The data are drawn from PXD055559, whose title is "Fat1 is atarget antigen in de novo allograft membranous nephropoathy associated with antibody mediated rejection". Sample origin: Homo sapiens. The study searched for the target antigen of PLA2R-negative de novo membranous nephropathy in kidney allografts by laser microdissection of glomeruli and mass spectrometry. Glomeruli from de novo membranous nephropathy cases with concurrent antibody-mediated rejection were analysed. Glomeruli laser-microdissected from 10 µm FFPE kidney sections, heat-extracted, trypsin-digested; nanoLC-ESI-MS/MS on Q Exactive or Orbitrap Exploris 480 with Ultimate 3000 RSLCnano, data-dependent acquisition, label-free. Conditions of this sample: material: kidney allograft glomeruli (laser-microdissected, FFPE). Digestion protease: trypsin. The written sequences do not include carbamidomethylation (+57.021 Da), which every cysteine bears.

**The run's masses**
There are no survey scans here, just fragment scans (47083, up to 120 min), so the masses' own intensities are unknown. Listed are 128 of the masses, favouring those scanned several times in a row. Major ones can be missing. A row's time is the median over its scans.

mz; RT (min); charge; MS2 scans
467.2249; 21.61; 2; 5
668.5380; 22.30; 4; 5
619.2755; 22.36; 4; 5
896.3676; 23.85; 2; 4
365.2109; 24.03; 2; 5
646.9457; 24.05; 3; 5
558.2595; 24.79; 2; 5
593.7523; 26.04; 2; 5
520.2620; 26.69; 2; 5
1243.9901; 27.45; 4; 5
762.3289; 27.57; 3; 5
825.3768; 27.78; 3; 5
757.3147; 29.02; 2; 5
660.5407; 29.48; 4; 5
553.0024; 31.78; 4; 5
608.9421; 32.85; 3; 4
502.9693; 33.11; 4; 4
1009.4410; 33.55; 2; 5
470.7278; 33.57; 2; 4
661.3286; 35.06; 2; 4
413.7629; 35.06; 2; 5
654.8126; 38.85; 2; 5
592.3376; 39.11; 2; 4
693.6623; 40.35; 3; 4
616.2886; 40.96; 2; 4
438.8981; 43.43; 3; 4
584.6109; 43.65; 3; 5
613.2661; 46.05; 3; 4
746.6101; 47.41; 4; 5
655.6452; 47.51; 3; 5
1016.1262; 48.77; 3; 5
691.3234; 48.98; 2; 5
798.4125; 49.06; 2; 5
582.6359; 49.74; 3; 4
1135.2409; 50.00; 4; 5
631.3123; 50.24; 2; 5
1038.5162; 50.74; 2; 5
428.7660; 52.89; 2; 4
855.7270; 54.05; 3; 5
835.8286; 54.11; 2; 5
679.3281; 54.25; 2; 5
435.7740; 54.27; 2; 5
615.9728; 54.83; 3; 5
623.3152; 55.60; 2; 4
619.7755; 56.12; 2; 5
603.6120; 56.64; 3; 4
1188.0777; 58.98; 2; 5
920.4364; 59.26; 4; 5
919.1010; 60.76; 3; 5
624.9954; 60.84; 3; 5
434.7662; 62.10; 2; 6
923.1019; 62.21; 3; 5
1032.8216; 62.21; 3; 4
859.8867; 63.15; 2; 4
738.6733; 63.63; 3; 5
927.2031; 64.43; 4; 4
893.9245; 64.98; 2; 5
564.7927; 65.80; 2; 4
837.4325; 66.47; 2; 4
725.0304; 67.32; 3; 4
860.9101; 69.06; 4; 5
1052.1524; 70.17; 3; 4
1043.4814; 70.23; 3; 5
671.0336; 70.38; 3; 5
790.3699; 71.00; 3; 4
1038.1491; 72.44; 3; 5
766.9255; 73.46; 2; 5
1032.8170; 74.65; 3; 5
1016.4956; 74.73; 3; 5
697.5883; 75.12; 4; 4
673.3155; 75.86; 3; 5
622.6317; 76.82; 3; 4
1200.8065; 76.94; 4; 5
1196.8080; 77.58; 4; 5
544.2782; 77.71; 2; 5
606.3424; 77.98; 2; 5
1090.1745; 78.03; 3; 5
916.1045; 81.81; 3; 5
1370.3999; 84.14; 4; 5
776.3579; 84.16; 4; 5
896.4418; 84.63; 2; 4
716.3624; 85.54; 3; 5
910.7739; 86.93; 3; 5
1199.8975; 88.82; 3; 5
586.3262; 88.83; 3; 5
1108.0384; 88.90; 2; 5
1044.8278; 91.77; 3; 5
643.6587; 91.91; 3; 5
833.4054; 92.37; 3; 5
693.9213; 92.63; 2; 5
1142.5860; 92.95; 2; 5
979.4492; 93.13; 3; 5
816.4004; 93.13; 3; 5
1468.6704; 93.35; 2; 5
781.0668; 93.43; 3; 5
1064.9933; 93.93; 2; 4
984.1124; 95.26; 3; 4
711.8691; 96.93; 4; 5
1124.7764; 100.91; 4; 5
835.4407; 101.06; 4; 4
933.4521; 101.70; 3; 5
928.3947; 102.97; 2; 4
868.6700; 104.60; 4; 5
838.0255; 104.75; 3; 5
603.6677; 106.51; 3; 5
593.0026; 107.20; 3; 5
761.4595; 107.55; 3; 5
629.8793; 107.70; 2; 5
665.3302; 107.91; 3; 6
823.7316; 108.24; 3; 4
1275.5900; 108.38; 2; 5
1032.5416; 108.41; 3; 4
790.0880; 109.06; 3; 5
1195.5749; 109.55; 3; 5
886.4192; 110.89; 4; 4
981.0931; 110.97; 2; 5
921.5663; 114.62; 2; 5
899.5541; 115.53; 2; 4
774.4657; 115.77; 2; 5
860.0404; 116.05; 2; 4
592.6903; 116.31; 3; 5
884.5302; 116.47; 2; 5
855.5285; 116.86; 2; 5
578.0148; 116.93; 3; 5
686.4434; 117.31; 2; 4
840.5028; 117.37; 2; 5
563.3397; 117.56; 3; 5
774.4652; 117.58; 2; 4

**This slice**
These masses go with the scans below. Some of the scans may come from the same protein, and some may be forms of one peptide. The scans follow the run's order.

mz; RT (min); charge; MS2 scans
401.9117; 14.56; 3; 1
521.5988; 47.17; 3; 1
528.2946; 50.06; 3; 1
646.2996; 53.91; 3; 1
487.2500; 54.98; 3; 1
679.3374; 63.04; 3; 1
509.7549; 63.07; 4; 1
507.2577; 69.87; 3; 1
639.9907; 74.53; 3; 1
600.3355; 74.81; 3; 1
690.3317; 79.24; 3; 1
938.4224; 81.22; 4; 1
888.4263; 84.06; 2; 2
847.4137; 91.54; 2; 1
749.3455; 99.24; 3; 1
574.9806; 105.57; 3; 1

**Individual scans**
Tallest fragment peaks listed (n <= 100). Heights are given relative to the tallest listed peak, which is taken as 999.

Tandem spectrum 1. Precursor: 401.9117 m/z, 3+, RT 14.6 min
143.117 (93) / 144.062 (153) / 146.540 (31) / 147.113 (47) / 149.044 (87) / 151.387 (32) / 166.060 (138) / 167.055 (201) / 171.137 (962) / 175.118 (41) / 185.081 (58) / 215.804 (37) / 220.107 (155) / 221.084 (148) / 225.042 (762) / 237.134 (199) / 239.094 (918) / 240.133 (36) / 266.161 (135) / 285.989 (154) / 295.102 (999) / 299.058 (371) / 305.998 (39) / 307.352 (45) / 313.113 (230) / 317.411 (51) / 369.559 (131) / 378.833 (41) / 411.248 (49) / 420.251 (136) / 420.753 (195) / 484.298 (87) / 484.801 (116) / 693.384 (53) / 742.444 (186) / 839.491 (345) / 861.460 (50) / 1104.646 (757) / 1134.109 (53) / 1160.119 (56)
Rank 1: VHKPPK(me)VQEK
Est. probability: 0.65
Other candidates: VHKPPKVQE(me)K (prob. 0.15); something unlisted (prob. 0.20)
Source protein: Alpha-actinin-4 (ACTN4, O43707), if the peptide is right
Fragment annotation (best match):
ion	m/z
y1	147.113
y6	742.444
y7	839.491
y7++	420.251
y8++	484.298
y9	1104.646
b2	237.134
y7-H2O++	411.248

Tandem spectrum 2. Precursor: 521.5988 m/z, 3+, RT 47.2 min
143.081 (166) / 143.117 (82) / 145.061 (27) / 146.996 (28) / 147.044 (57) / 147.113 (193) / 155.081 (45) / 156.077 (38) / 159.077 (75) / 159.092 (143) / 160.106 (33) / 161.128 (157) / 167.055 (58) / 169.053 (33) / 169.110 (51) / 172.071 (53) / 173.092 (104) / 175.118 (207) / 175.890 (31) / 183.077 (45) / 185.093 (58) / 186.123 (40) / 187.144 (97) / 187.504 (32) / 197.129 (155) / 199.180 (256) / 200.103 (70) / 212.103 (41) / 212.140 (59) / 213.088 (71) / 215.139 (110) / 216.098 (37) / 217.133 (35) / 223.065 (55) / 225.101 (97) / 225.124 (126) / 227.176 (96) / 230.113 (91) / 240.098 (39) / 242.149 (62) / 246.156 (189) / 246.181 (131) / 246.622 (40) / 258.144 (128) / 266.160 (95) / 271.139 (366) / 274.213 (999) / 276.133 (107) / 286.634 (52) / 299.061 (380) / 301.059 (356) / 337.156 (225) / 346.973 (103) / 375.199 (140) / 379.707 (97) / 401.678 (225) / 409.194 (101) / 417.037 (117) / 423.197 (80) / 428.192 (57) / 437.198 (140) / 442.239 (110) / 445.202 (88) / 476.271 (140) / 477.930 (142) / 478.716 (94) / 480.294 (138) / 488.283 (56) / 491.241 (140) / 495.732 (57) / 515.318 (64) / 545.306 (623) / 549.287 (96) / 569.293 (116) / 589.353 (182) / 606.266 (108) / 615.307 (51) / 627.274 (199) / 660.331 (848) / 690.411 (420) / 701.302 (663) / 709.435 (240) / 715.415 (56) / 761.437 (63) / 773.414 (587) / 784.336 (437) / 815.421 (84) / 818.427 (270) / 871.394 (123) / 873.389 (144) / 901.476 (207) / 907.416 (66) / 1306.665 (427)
Rank 1: unidentified

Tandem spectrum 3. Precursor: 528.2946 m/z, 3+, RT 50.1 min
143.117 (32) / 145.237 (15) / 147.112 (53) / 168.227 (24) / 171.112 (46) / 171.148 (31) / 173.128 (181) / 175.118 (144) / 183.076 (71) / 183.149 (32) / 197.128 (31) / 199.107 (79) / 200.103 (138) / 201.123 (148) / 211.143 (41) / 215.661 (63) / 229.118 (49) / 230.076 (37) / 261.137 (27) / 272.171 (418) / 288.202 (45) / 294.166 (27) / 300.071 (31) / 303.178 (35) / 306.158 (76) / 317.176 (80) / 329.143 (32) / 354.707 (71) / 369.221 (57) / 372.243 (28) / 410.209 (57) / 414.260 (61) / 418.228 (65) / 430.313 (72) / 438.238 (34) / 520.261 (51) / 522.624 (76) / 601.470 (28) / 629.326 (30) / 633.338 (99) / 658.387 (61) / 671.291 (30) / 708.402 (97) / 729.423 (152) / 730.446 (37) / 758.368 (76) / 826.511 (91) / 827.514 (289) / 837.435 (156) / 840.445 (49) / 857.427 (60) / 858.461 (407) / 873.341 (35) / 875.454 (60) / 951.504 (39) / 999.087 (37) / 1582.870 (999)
Rank 1: HRPELIEYDK(me)LR
Est. probability: 0.90
Source protein: Alpha-actinin-4 (ACTN4, O43707)
Fragment annotation:
ion	m/z
y1	175.118
y2	288.202
y3	430.313
y3++	215.661
y5	708.402
y5++	354.707
y6	837.435
b2	294.166
b4	520.261
b5	633.338
b5++	317.176
b7++	438.238
precursor-NH3+++	522.624
precursor	1582.870

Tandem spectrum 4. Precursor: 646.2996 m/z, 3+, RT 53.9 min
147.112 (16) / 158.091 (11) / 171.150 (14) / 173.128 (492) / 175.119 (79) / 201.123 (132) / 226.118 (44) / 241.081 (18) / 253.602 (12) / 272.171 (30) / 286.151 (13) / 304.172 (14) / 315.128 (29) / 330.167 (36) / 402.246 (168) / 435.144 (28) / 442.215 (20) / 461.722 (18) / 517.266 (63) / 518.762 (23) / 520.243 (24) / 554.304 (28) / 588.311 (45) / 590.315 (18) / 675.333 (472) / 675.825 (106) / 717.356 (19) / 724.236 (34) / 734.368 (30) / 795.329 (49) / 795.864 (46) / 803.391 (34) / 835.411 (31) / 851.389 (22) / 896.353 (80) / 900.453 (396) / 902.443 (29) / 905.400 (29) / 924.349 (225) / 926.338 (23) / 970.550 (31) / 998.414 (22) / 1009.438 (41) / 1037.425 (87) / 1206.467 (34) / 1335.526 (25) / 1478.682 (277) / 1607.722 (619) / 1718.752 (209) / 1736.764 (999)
Rank 1: SLEEEGQELPQSADVQR with a sodium ion in place of a proton (+21.982 Da); the site is not settled
Est. probability: 0.90
Source protein: Nestin (NES, P48681)
Fragment annotation:
ion	m/z
y1	175.119
y3	402.246
y4	517.266
y5	588.311
y6	675.333
y7	803.391
y8	900.453
y13	1478.682
y14	1607.722
y15	1736.764
b2	201.123
b3	330.167
b8	924.349
b9	1037.425
y1-NH3	158.091
y2-NH3	286.151
y8-NH3++	442.215
y14-NH3++	795.864
y15-H2O	1718.752
a2	173.128
a8	896.353
a9	1009.438
internal PQ	226.118
internal EGQ	315.128

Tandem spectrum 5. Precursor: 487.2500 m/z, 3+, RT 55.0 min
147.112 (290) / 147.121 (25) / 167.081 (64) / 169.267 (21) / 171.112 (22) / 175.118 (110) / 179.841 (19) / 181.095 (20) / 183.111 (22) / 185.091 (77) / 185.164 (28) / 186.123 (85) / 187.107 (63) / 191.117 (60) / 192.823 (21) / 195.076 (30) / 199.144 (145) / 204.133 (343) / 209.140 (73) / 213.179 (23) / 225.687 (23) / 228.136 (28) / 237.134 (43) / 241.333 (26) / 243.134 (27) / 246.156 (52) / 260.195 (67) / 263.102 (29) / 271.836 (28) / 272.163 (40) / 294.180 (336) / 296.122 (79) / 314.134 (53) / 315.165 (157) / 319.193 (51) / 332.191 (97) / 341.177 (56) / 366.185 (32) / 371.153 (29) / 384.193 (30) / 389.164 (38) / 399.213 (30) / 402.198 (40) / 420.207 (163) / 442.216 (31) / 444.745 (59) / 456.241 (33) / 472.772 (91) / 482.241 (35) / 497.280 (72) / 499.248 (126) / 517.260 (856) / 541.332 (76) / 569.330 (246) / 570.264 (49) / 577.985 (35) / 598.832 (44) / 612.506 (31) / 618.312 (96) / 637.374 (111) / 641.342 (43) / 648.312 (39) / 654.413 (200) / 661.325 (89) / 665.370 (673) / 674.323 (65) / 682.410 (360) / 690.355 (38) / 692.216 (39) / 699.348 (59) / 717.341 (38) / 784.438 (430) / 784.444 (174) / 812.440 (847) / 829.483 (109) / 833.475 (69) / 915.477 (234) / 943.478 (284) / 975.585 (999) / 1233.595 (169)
Rank 1: (+26)-ISNRPAFMPSEGK
Est. probability: 0.45
Other candidates: (+26)-LSNRPAFMPSEGK (prob. 0.45)
Source protein: Alpha-actinin-4 (ACTN4, O43707) (or a close relative)
Fragment annotation (best match):
ion	m/z
y1	147.112
y2	204.133
y4	420.207
y5	517.260
y11	1233.595
b3	341.177
b4	497.280
b6	665.370
b7	812.440
b8	943.478
y2-H2O	186.123
y2-NH3	187.107
y3-H2O	315.165
y4-H2O	402.198
y5-H2O	499.248
a2	199.144
a6	637.374
a7	784.444
a8	915.477
internal PS-H2O	167.081
internal PS	185.091
internal PSE-H2O	296.122
internal PSE	314.134
internal PSEG	371.153

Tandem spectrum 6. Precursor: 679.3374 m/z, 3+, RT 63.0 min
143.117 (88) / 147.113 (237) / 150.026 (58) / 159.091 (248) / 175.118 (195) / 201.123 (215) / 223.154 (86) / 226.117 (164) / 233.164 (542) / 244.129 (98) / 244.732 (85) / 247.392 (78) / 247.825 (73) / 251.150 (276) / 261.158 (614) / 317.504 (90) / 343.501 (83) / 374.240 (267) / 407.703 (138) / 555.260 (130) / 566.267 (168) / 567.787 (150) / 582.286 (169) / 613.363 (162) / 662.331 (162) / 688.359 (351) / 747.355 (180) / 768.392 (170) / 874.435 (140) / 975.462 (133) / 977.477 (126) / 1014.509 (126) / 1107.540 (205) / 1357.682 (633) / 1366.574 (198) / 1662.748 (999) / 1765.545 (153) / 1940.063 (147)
Rank 1: FLIHEQQEHWAQDLNK
Est. probability: 0.90
Source protein: 1-phosphatidylinositol 4,5-bisphosphate phosphodiesterase gamma-2 (PLCG2, P16885)
Fragment annotation:
ion	m/z
y1	147.113
y6	688.359
y7	874.435
b2	261.158
b3	374.240
b6	768.392
b13	1662.748
y2-NH3	244.129
a2	233.164
internal IH-CO	223.154
internal IH	251.150
W immonium	159.091

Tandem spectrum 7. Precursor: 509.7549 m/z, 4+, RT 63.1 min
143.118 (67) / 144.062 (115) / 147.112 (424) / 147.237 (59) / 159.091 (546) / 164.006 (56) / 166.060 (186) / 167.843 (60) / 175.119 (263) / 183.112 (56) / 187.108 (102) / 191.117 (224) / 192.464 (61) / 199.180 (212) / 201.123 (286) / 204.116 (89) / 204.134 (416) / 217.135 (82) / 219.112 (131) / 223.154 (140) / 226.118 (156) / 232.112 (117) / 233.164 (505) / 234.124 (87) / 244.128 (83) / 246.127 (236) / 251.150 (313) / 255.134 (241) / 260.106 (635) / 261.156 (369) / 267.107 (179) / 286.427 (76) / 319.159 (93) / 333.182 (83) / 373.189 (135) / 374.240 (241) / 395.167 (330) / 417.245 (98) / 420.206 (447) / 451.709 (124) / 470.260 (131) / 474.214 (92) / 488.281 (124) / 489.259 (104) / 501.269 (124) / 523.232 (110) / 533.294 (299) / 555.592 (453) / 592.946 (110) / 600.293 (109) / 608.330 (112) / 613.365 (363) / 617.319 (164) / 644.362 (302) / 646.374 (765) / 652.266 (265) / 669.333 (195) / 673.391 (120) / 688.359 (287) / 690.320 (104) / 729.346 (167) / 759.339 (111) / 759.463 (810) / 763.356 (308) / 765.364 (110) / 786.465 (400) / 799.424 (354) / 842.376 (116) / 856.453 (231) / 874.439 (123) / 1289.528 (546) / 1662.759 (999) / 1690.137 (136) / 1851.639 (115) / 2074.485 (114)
Same neutral mass as scan 6, in a different charge state and at about the same time. The peaks in common include scan 6's b2, b3, b13, y1, y6 and y7.
Rank 1: FLIHEQQEHWAQDLNK
Est. probability: 0.99
Source protein: 1-phosphatidylinositol 4,5-bisphosphate phosphodiesterase gamma-2 (PLCG2, P16885)
Fragment annotation:
ion	m/z
y1	147.112
y4	489.259
y5	617.319
y6	688.359
y7	874.439
y12++	763.356
b2	261.156
b3	374.240
b13	1662.759
y2-NH3	244.128
y5-NH3	600.293
y11-NH3++	690.320
b12-H2O++	765.364
a2	233.164
internal HEQ	395.167
W immonium	159.091

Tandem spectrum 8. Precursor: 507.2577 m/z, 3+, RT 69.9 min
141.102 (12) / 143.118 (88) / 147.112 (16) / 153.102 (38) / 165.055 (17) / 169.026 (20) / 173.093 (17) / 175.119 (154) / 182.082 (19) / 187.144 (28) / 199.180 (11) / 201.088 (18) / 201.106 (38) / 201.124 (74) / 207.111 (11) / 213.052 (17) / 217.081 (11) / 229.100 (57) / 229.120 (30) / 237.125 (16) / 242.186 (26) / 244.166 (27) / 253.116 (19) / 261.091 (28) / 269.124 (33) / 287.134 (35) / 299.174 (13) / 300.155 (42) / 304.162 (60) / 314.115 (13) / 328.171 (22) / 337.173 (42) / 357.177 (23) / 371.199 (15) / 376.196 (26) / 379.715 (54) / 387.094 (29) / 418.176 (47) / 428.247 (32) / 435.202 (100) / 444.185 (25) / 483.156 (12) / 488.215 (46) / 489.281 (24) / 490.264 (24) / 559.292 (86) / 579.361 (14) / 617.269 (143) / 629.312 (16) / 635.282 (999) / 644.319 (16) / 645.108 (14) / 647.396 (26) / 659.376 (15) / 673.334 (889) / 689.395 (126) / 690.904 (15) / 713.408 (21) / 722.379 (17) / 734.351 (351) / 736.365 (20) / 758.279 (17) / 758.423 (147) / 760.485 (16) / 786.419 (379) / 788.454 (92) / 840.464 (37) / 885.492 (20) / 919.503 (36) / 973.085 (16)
Rank 1: VK(me)EGMNIVEAMER
Est. probability: 0.85
Other candidates: something unlisted (prob. 0.15)
Source protein: Peptidyl-prolyl cis-trans isomerase A (PPIA, P62937)
Fragment annotation:
ion	m/z
y1	175.119
y2	304.162
y3	435.202
y5	635.282
y6	734.351
b2	242.186
b4	428.247
b5	559.292
b6	673.334
b6++	337.173
b7	786.419
b8	885.492
y2-NH3	287.134
y3-NH3	418.176
y5-H2O	617.269
a7	758.423
internal EA-CO	173.093
internal EA	201.088
internal VE-CO	201.124
internal VE	229.120
internal ME	261.091
internal VEA	300.155

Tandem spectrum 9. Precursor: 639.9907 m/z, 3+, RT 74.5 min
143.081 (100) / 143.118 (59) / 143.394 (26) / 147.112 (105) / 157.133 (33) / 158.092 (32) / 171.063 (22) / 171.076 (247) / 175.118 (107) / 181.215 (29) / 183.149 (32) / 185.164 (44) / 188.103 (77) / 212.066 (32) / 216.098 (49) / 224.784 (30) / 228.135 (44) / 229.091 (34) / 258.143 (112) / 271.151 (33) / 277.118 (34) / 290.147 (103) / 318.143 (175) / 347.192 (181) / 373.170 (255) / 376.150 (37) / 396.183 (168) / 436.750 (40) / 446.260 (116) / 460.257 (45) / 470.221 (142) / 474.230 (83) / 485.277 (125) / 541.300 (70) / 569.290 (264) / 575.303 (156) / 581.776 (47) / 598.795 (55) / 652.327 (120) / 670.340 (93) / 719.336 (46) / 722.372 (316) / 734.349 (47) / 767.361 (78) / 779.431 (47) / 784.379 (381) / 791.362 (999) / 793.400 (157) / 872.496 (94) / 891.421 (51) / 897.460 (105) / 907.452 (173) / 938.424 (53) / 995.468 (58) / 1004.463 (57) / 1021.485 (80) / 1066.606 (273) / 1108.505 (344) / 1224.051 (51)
Rank 1: K(me)DDPVTNLNNAFEVAEK
Est. probability: 0.85
Other candidates: something unlisted (prob. 0.15)
Source protein: Alpha-actinin-4 (ACTN4, O43707)
Fragment annotation:
ion	m/z
y1	147.112
y3	347.192
y4	446.260
y5	575.303
y6	722.372
y7	793.400
y8	907.452
y9	1021.485
b2	258.143
b3	373.170
b4	470.221
b5	569.290
b6	670.340
b7	784.379
b8	897.460
b11++	598.795
y9-NH3	1004.463
b6-H2O	652.327
b7-NH3	767.361
b10-NH3	1108.505
a5	541.300
internal TN-CO	188.103
internal TN	216.098
internal NL	228.135
internal NN	229.091
internal FE	277.118

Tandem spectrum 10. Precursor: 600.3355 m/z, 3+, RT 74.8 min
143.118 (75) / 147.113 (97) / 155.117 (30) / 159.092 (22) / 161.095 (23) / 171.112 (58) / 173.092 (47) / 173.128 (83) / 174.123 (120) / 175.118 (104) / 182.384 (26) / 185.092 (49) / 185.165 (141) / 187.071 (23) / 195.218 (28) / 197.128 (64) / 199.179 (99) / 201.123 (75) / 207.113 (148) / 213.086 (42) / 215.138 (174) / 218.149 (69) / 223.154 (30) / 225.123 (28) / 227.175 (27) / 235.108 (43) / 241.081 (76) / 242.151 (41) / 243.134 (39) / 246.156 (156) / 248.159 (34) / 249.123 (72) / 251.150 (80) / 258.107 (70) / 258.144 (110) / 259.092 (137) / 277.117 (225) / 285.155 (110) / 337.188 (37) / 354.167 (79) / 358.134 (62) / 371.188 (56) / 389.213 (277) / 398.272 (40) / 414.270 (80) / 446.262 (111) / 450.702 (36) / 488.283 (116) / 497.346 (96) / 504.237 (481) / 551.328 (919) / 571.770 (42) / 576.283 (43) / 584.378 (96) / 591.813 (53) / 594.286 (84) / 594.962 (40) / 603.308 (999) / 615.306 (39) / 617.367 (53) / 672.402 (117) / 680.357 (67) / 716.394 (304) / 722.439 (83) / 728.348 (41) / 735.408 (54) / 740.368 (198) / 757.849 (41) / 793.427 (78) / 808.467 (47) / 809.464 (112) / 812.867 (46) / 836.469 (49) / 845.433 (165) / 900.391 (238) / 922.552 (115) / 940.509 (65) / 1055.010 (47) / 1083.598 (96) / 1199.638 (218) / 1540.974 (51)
Rank 1: GVKLVSIGAEEIVDGNAK
Est. probability: 0.99
Source protein: Alpha-actinin-4 (ACTN4, O43707)
Fragment annotation:
ion	m/z
y1	147.113
y2	218.149
y4	389.213
y5	504.237
y6	603.308
y7	716.394
y8	845.433
b4	398.272
b5	497.346
b6	584.378
b11	1083.598
y2-NH3	201.123
internal IGA	242.151
internal GAE	258.107
internal SIG	258.144
internal DGNA	358.134
internal IGAE	371.188

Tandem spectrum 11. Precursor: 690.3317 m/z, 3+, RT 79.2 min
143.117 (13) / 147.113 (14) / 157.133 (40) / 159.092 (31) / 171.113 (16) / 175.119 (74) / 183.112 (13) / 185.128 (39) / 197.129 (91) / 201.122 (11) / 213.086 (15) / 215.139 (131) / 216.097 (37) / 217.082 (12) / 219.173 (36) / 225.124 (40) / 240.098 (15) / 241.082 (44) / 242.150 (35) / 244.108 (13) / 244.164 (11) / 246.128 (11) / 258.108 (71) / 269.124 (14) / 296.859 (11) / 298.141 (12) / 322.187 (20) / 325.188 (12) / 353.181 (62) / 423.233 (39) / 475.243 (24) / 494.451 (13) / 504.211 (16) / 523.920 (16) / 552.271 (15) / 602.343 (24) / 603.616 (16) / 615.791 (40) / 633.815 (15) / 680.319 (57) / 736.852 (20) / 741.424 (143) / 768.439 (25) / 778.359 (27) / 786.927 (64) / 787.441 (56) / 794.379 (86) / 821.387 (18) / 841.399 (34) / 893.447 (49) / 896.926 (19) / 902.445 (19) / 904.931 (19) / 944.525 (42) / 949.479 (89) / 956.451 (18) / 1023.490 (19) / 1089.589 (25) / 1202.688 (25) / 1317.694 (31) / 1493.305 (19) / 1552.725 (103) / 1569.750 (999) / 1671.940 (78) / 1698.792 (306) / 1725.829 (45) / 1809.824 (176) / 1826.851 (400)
Rank 1: EIQEPLESVEVNQETFR + a sodium ion in place of a proton (+21.982 Da) (site open)
Est. probability: 0.90
Source protein: Nestin (NES, P48681)
Fragment annotation:
ion	m/z
y1	175.119
y2	322.187
y3	423.233
y4	552.271
y6	794.379
y7	893.447
y10++	615.791
y12++	736.852
y13	1569.750
y14	1698.792
y15	1826.851
y13-NH3	1552.725
y15-NH3	1809.824
y15-H2O++	904.931
b2-H2O	225.124
b3-H2O	353.181
a2	215.139
internal ES	217.082
internal QE-H2O	240.098
internal IQ	242.150
internal QE	258.108

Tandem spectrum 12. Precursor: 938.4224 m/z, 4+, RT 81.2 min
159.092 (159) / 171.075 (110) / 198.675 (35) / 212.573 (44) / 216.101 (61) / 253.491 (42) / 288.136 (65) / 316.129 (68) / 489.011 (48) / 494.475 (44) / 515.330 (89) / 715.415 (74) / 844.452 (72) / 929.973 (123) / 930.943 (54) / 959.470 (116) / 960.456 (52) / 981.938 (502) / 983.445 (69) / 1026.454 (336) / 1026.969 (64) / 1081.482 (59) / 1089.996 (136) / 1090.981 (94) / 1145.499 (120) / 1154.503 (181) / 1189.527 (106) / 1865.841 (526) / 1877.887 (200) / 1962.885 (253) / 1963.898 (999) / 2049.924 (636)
Rank 1: WEDTVEKDQELAQESPPGMAGVENEDEAELNLR + a sodium ion in place of a proton (+21.982 Da) (site open)
Est. probability: 0.40
Other candidates: something unlisted (prob. 0.60)
Source protein: Nestin (NES, P48681), if the peptide is right
Fragment annotation:
ion	m/z
y4	515.330
y6	715.415
y7	844.452
y8	959.470
y17	1865.841
y18	1962.885
y18++	981.938
y19	2049.924
y20++	1089.996
y22++	1189.527
b2	316.129
y20-NH3++	1081.482
y21-NH3++	1145.499
b17-NH3++	983.445
a2	288.136
W immonium	159.092

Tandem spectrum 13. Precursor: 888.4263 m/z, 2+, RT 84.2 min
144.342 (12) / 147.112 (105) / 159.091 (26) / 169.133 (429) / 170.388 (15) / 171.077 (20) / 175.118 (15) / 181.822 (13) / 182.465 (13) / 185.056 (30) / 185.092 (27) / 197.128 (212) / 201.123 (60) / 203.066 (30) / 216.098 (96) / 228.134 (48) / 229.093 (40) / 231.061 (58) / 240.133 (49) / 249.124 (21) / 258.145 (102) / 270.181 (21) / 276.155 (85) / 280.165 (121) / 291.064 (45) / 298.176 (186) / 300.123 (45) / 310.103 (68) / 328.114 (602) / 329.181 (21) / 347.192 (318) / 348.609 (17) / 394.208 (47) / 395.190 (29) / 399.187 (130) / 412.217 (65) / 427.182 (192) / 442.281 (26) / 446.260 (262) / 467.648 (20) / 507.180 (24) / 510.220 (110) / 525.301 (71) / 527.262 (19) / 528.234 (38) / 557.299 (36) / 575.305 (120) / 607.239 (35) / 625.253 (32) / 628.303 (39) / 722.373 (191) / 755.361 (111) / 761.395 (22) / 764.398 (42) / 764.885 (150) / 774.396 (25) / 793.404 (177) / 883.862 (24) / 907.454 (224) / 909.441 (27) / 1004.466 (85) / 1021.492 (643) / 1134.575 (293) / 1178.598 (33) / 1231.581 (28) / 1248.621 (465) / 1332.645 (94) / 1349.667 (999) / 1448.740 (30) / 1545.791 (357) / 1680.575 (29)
Against scan 9, this peptide measures about 142.11 Da lighter. The peaks in common include scan 9's y1, y3, y4, y5, y6, y7, y8 and y9. Shifted by that mass: scan 9's b3 to 231.061 (b2 here), b4 to 328.114 (b3 here), b5 to 427.182 (b4 here), b6 to 528.234 (b5 here), b8 to 755.361 (b7 here).
Rank 1: DDPVTNLNNAFEVAEK
Est. probability: 0.99
Source protein: Alpha-actinin-4 (ACTN4, O43707)
Fragment annotation:
ion	m/z
y1	147.112
y2	276.155
y3	347.192
y4	446.260
y5	575.305
y6	722.373
y7	793.404
y8	907.454
y9	1021.492
y10	1134.575
y11	1248.621
y12	1349.667
y13	1448.740
y14	1545.791
b2	231.061
b3	328.114
b4	427.182
b5	528.234
b7	755.361
y2-H2O	258.145
y3-H2O	329.181
y5-H2O	557.299
y9-NH3	1004.466
y11-NH3	1231.581
y12-NH3	1332.645
y14-H2O++	764.398
y14-NH3++	764.885
b3-H2O	310.103
b5-H2O	510.220
b6-NH3	625.253
a2	203.066
a3	300.123
a4	399.187
internal PV-CO	169.133
internal PV	197.128
internal VT	201.123
internal TN	216.098
internal NL	228.134
internal NN	229.093
internal PVT-H2O	280.165
internal PVT	298.176
internal PVTN	412.217
internal PVTNL	525.301

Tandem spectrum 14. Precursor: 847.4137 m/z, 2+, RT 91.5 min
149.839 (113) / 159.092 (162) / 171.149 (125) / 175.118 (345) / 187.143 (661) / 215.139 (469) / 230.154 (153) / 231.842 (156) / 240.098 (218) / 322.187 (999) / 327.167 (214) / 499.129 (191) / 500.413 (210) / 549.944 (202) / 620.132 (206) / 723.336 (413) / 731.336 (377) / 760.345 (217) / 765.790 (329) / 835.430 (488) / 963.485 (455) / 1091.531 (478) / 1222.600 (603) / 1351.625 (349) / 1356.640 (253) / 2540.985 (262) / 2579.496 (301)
Rank 1: TIQEMQQK(fo)LEDFR
Est. probability: 0.85
Other candidates: something unlisted (prob. 0.15)
Source protein: Alpha-actinin-4 (ACTN4, O43707)
Fragment annotation:
ion	m/z
y1	175.118
y2	322.187
y6	835.430
y7	963.485
y8	1091.531
y9	1222.600
y10	1351.625
b2	215.139
b6	731.336
b12++	760.345
a2	187.143

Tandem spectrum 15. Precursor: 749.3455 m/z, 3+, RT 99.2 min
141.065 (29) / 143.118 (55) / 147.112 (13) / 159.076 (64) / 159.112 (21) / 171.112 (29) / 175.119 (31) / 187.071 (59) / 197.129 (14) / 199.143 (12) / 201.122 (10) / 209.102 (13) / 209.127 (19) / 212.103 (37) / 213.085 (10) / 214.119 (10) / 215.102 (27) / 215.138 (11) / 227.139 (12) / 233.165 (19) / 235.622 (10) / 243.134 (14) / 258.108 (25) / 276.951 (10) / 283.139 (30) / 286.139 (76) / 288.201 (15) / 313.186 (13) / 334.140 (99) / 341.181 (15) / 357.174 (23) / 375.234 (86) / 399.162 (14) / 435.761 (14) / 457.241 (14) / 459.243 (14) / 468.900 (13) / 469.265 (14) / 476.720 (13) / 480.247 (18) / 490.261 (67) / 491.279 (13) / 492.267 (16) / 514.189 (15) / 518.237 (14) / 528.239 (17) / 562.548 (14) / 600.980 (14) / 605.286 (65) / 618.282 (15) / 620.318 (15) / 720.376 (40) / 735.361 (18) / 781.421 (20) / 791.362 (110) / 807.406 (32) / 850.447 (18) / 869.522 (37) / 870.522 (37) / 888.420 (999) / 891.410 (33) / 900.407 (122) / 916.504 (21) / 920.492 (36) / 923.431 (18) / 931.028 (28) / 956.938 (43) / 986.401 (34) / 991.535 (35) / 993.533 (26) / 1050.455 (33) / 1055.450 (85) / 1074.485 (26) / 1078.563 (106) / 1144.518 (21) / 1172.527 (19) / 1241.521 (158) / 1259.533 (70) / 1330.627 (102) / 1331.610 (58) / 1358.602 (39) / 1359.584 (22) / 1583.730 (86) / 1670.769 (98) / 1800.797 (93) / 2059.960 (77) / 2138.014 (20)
Rank 1: GEFLESDSVSVSVPWDDSLR plus a sodium ion in place of a proton (+21.982 Da), site not determined
Est. probability: 0.90
Source protein: Nestin (NES, P48681)
Fragment annotation:
ion	m/z
y1	175.119
y2	288.201
y3	375.234
y4	490.261
y5	605.286
y6	791.362
y7	888.420
y14	1583.730
y15	1670.769
y16++	900.407
y17++	956.938
y18	2059.960
b2	187.071
b3	334.140
b9	986.401
b11	1172.527
b12	1259.533
b13	1358.602
y16-H2O++	891.410
b12-H2O	1241.521
a2	159.076
a11	1144.518
internal VP	197.129
internal SL	201.122
internal LE-CO	215.138
internal LE	243.134
internal PWDD	514.189

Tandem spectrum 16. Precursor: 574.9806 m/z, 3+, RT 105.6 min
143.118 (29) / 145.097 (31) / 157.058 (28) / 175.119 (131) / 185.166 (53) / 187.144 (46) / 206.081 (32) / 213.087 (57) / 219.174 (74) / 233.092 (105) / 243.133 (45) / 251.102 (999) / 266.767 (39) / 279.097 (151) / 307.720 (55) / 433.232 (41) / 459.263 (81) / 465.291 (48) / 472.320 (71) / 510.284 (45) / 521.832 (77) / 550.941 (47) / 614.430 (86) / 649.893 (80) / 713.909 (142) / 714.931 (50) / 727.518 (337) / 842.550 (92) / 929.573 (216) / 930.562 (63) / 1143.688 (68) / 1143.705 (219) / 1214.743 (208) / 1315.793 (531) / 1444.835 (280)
Rank 1: DYETATLSDIK(me)ALIR
Est. probability: 0.90
Source protein: Alpha-actinin-4 (ACTN4, O43707)
Fragment annotation:
ion	m/z
y1	175.119
y4	472.320
y5	614.430
y5++	307.720
y6	727.518
y7	842.550
y8	929.573
y8++	465.291
y9++	521.832
y10	1143.705
y11	1214.743
y12	1315.793
y13	1444.835
b2	279.097
y12-NH3++	649.893
y13-H2O++	713.909
a2	251.102

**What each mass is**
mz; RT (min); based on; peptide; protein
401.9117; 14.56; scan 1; VHKPPK(me)VQEK (uncertain); ACTN4, if the peptide is right
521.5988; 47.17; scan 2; unknown; -
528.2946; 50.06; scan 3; HRPELIEYDK(me)LR; ACTN4
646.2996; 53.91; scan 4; SLEEEGQELPQSADVQR with a sodium ion in place of a proton (+21.982 Da); the site is not settled; NES
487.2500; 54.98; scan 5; (+26)-ISNRPAFMPSEGK (I or L uncertain); ACTN4 (or a close relative)
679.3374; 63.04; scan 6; FLIHEQQEHWAQDLNK; PLCG2
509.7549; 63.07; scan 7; FLIHEQQEHWAQDLNK; PLCG2
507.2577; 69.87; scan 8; VK(me)EGMNIVEAMER; PPIA
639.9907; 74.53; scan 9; K(me)DDPVTNLNNAFEVAEK; ACTN4
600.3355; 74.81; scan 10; GVKLVSIGAEEIVDGNAK; ACTN4
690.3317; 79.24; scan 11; EIQEPLESVEVNQETFR and a sodium ion in place of a proton (+21.982 Da), position not fixed by the fragments; NES
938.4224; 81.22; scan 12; WEDTVEKDQELAQESPPGMAGVENEDEAELNLR with a sodium ion in place of a proton (+21.982 Da); the site is not settled (only a guess); NES, if the peptide is right
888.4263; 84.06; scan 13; DDPVTNLNNAFEVAEK; ACTN4
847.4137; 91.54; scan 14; TIQEMQQK(fo)LEDFR; ACTN4
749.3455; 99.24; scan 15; GEFLESDSVSVSVPWDDSLR plus a sodium ion in place of a proton (+21.982 Da), site not determined; NES
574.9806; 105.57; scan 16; DYETATLSDIK(me)ALIR; ACTN4

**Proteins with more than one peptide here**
- Scans 3, 5, 9, 10, 13, 14 and 16: 7 peptides of Alpha-actinin-4 (ACTN4, O43707). These scans cover residues 123-140, 205-233, 324-336, 366-378 and 440-454 of its 911 residues. 1 of the peptides could also come from a close relative. Scan 1 may belong here too.
- Scans 4, 11 and 15: 3 peptides of Nestin (NES, P48681). These scans cover residues 866-882, 934-950 and 1455-1474 of its 1621 residues. Scan 12 may belong here too.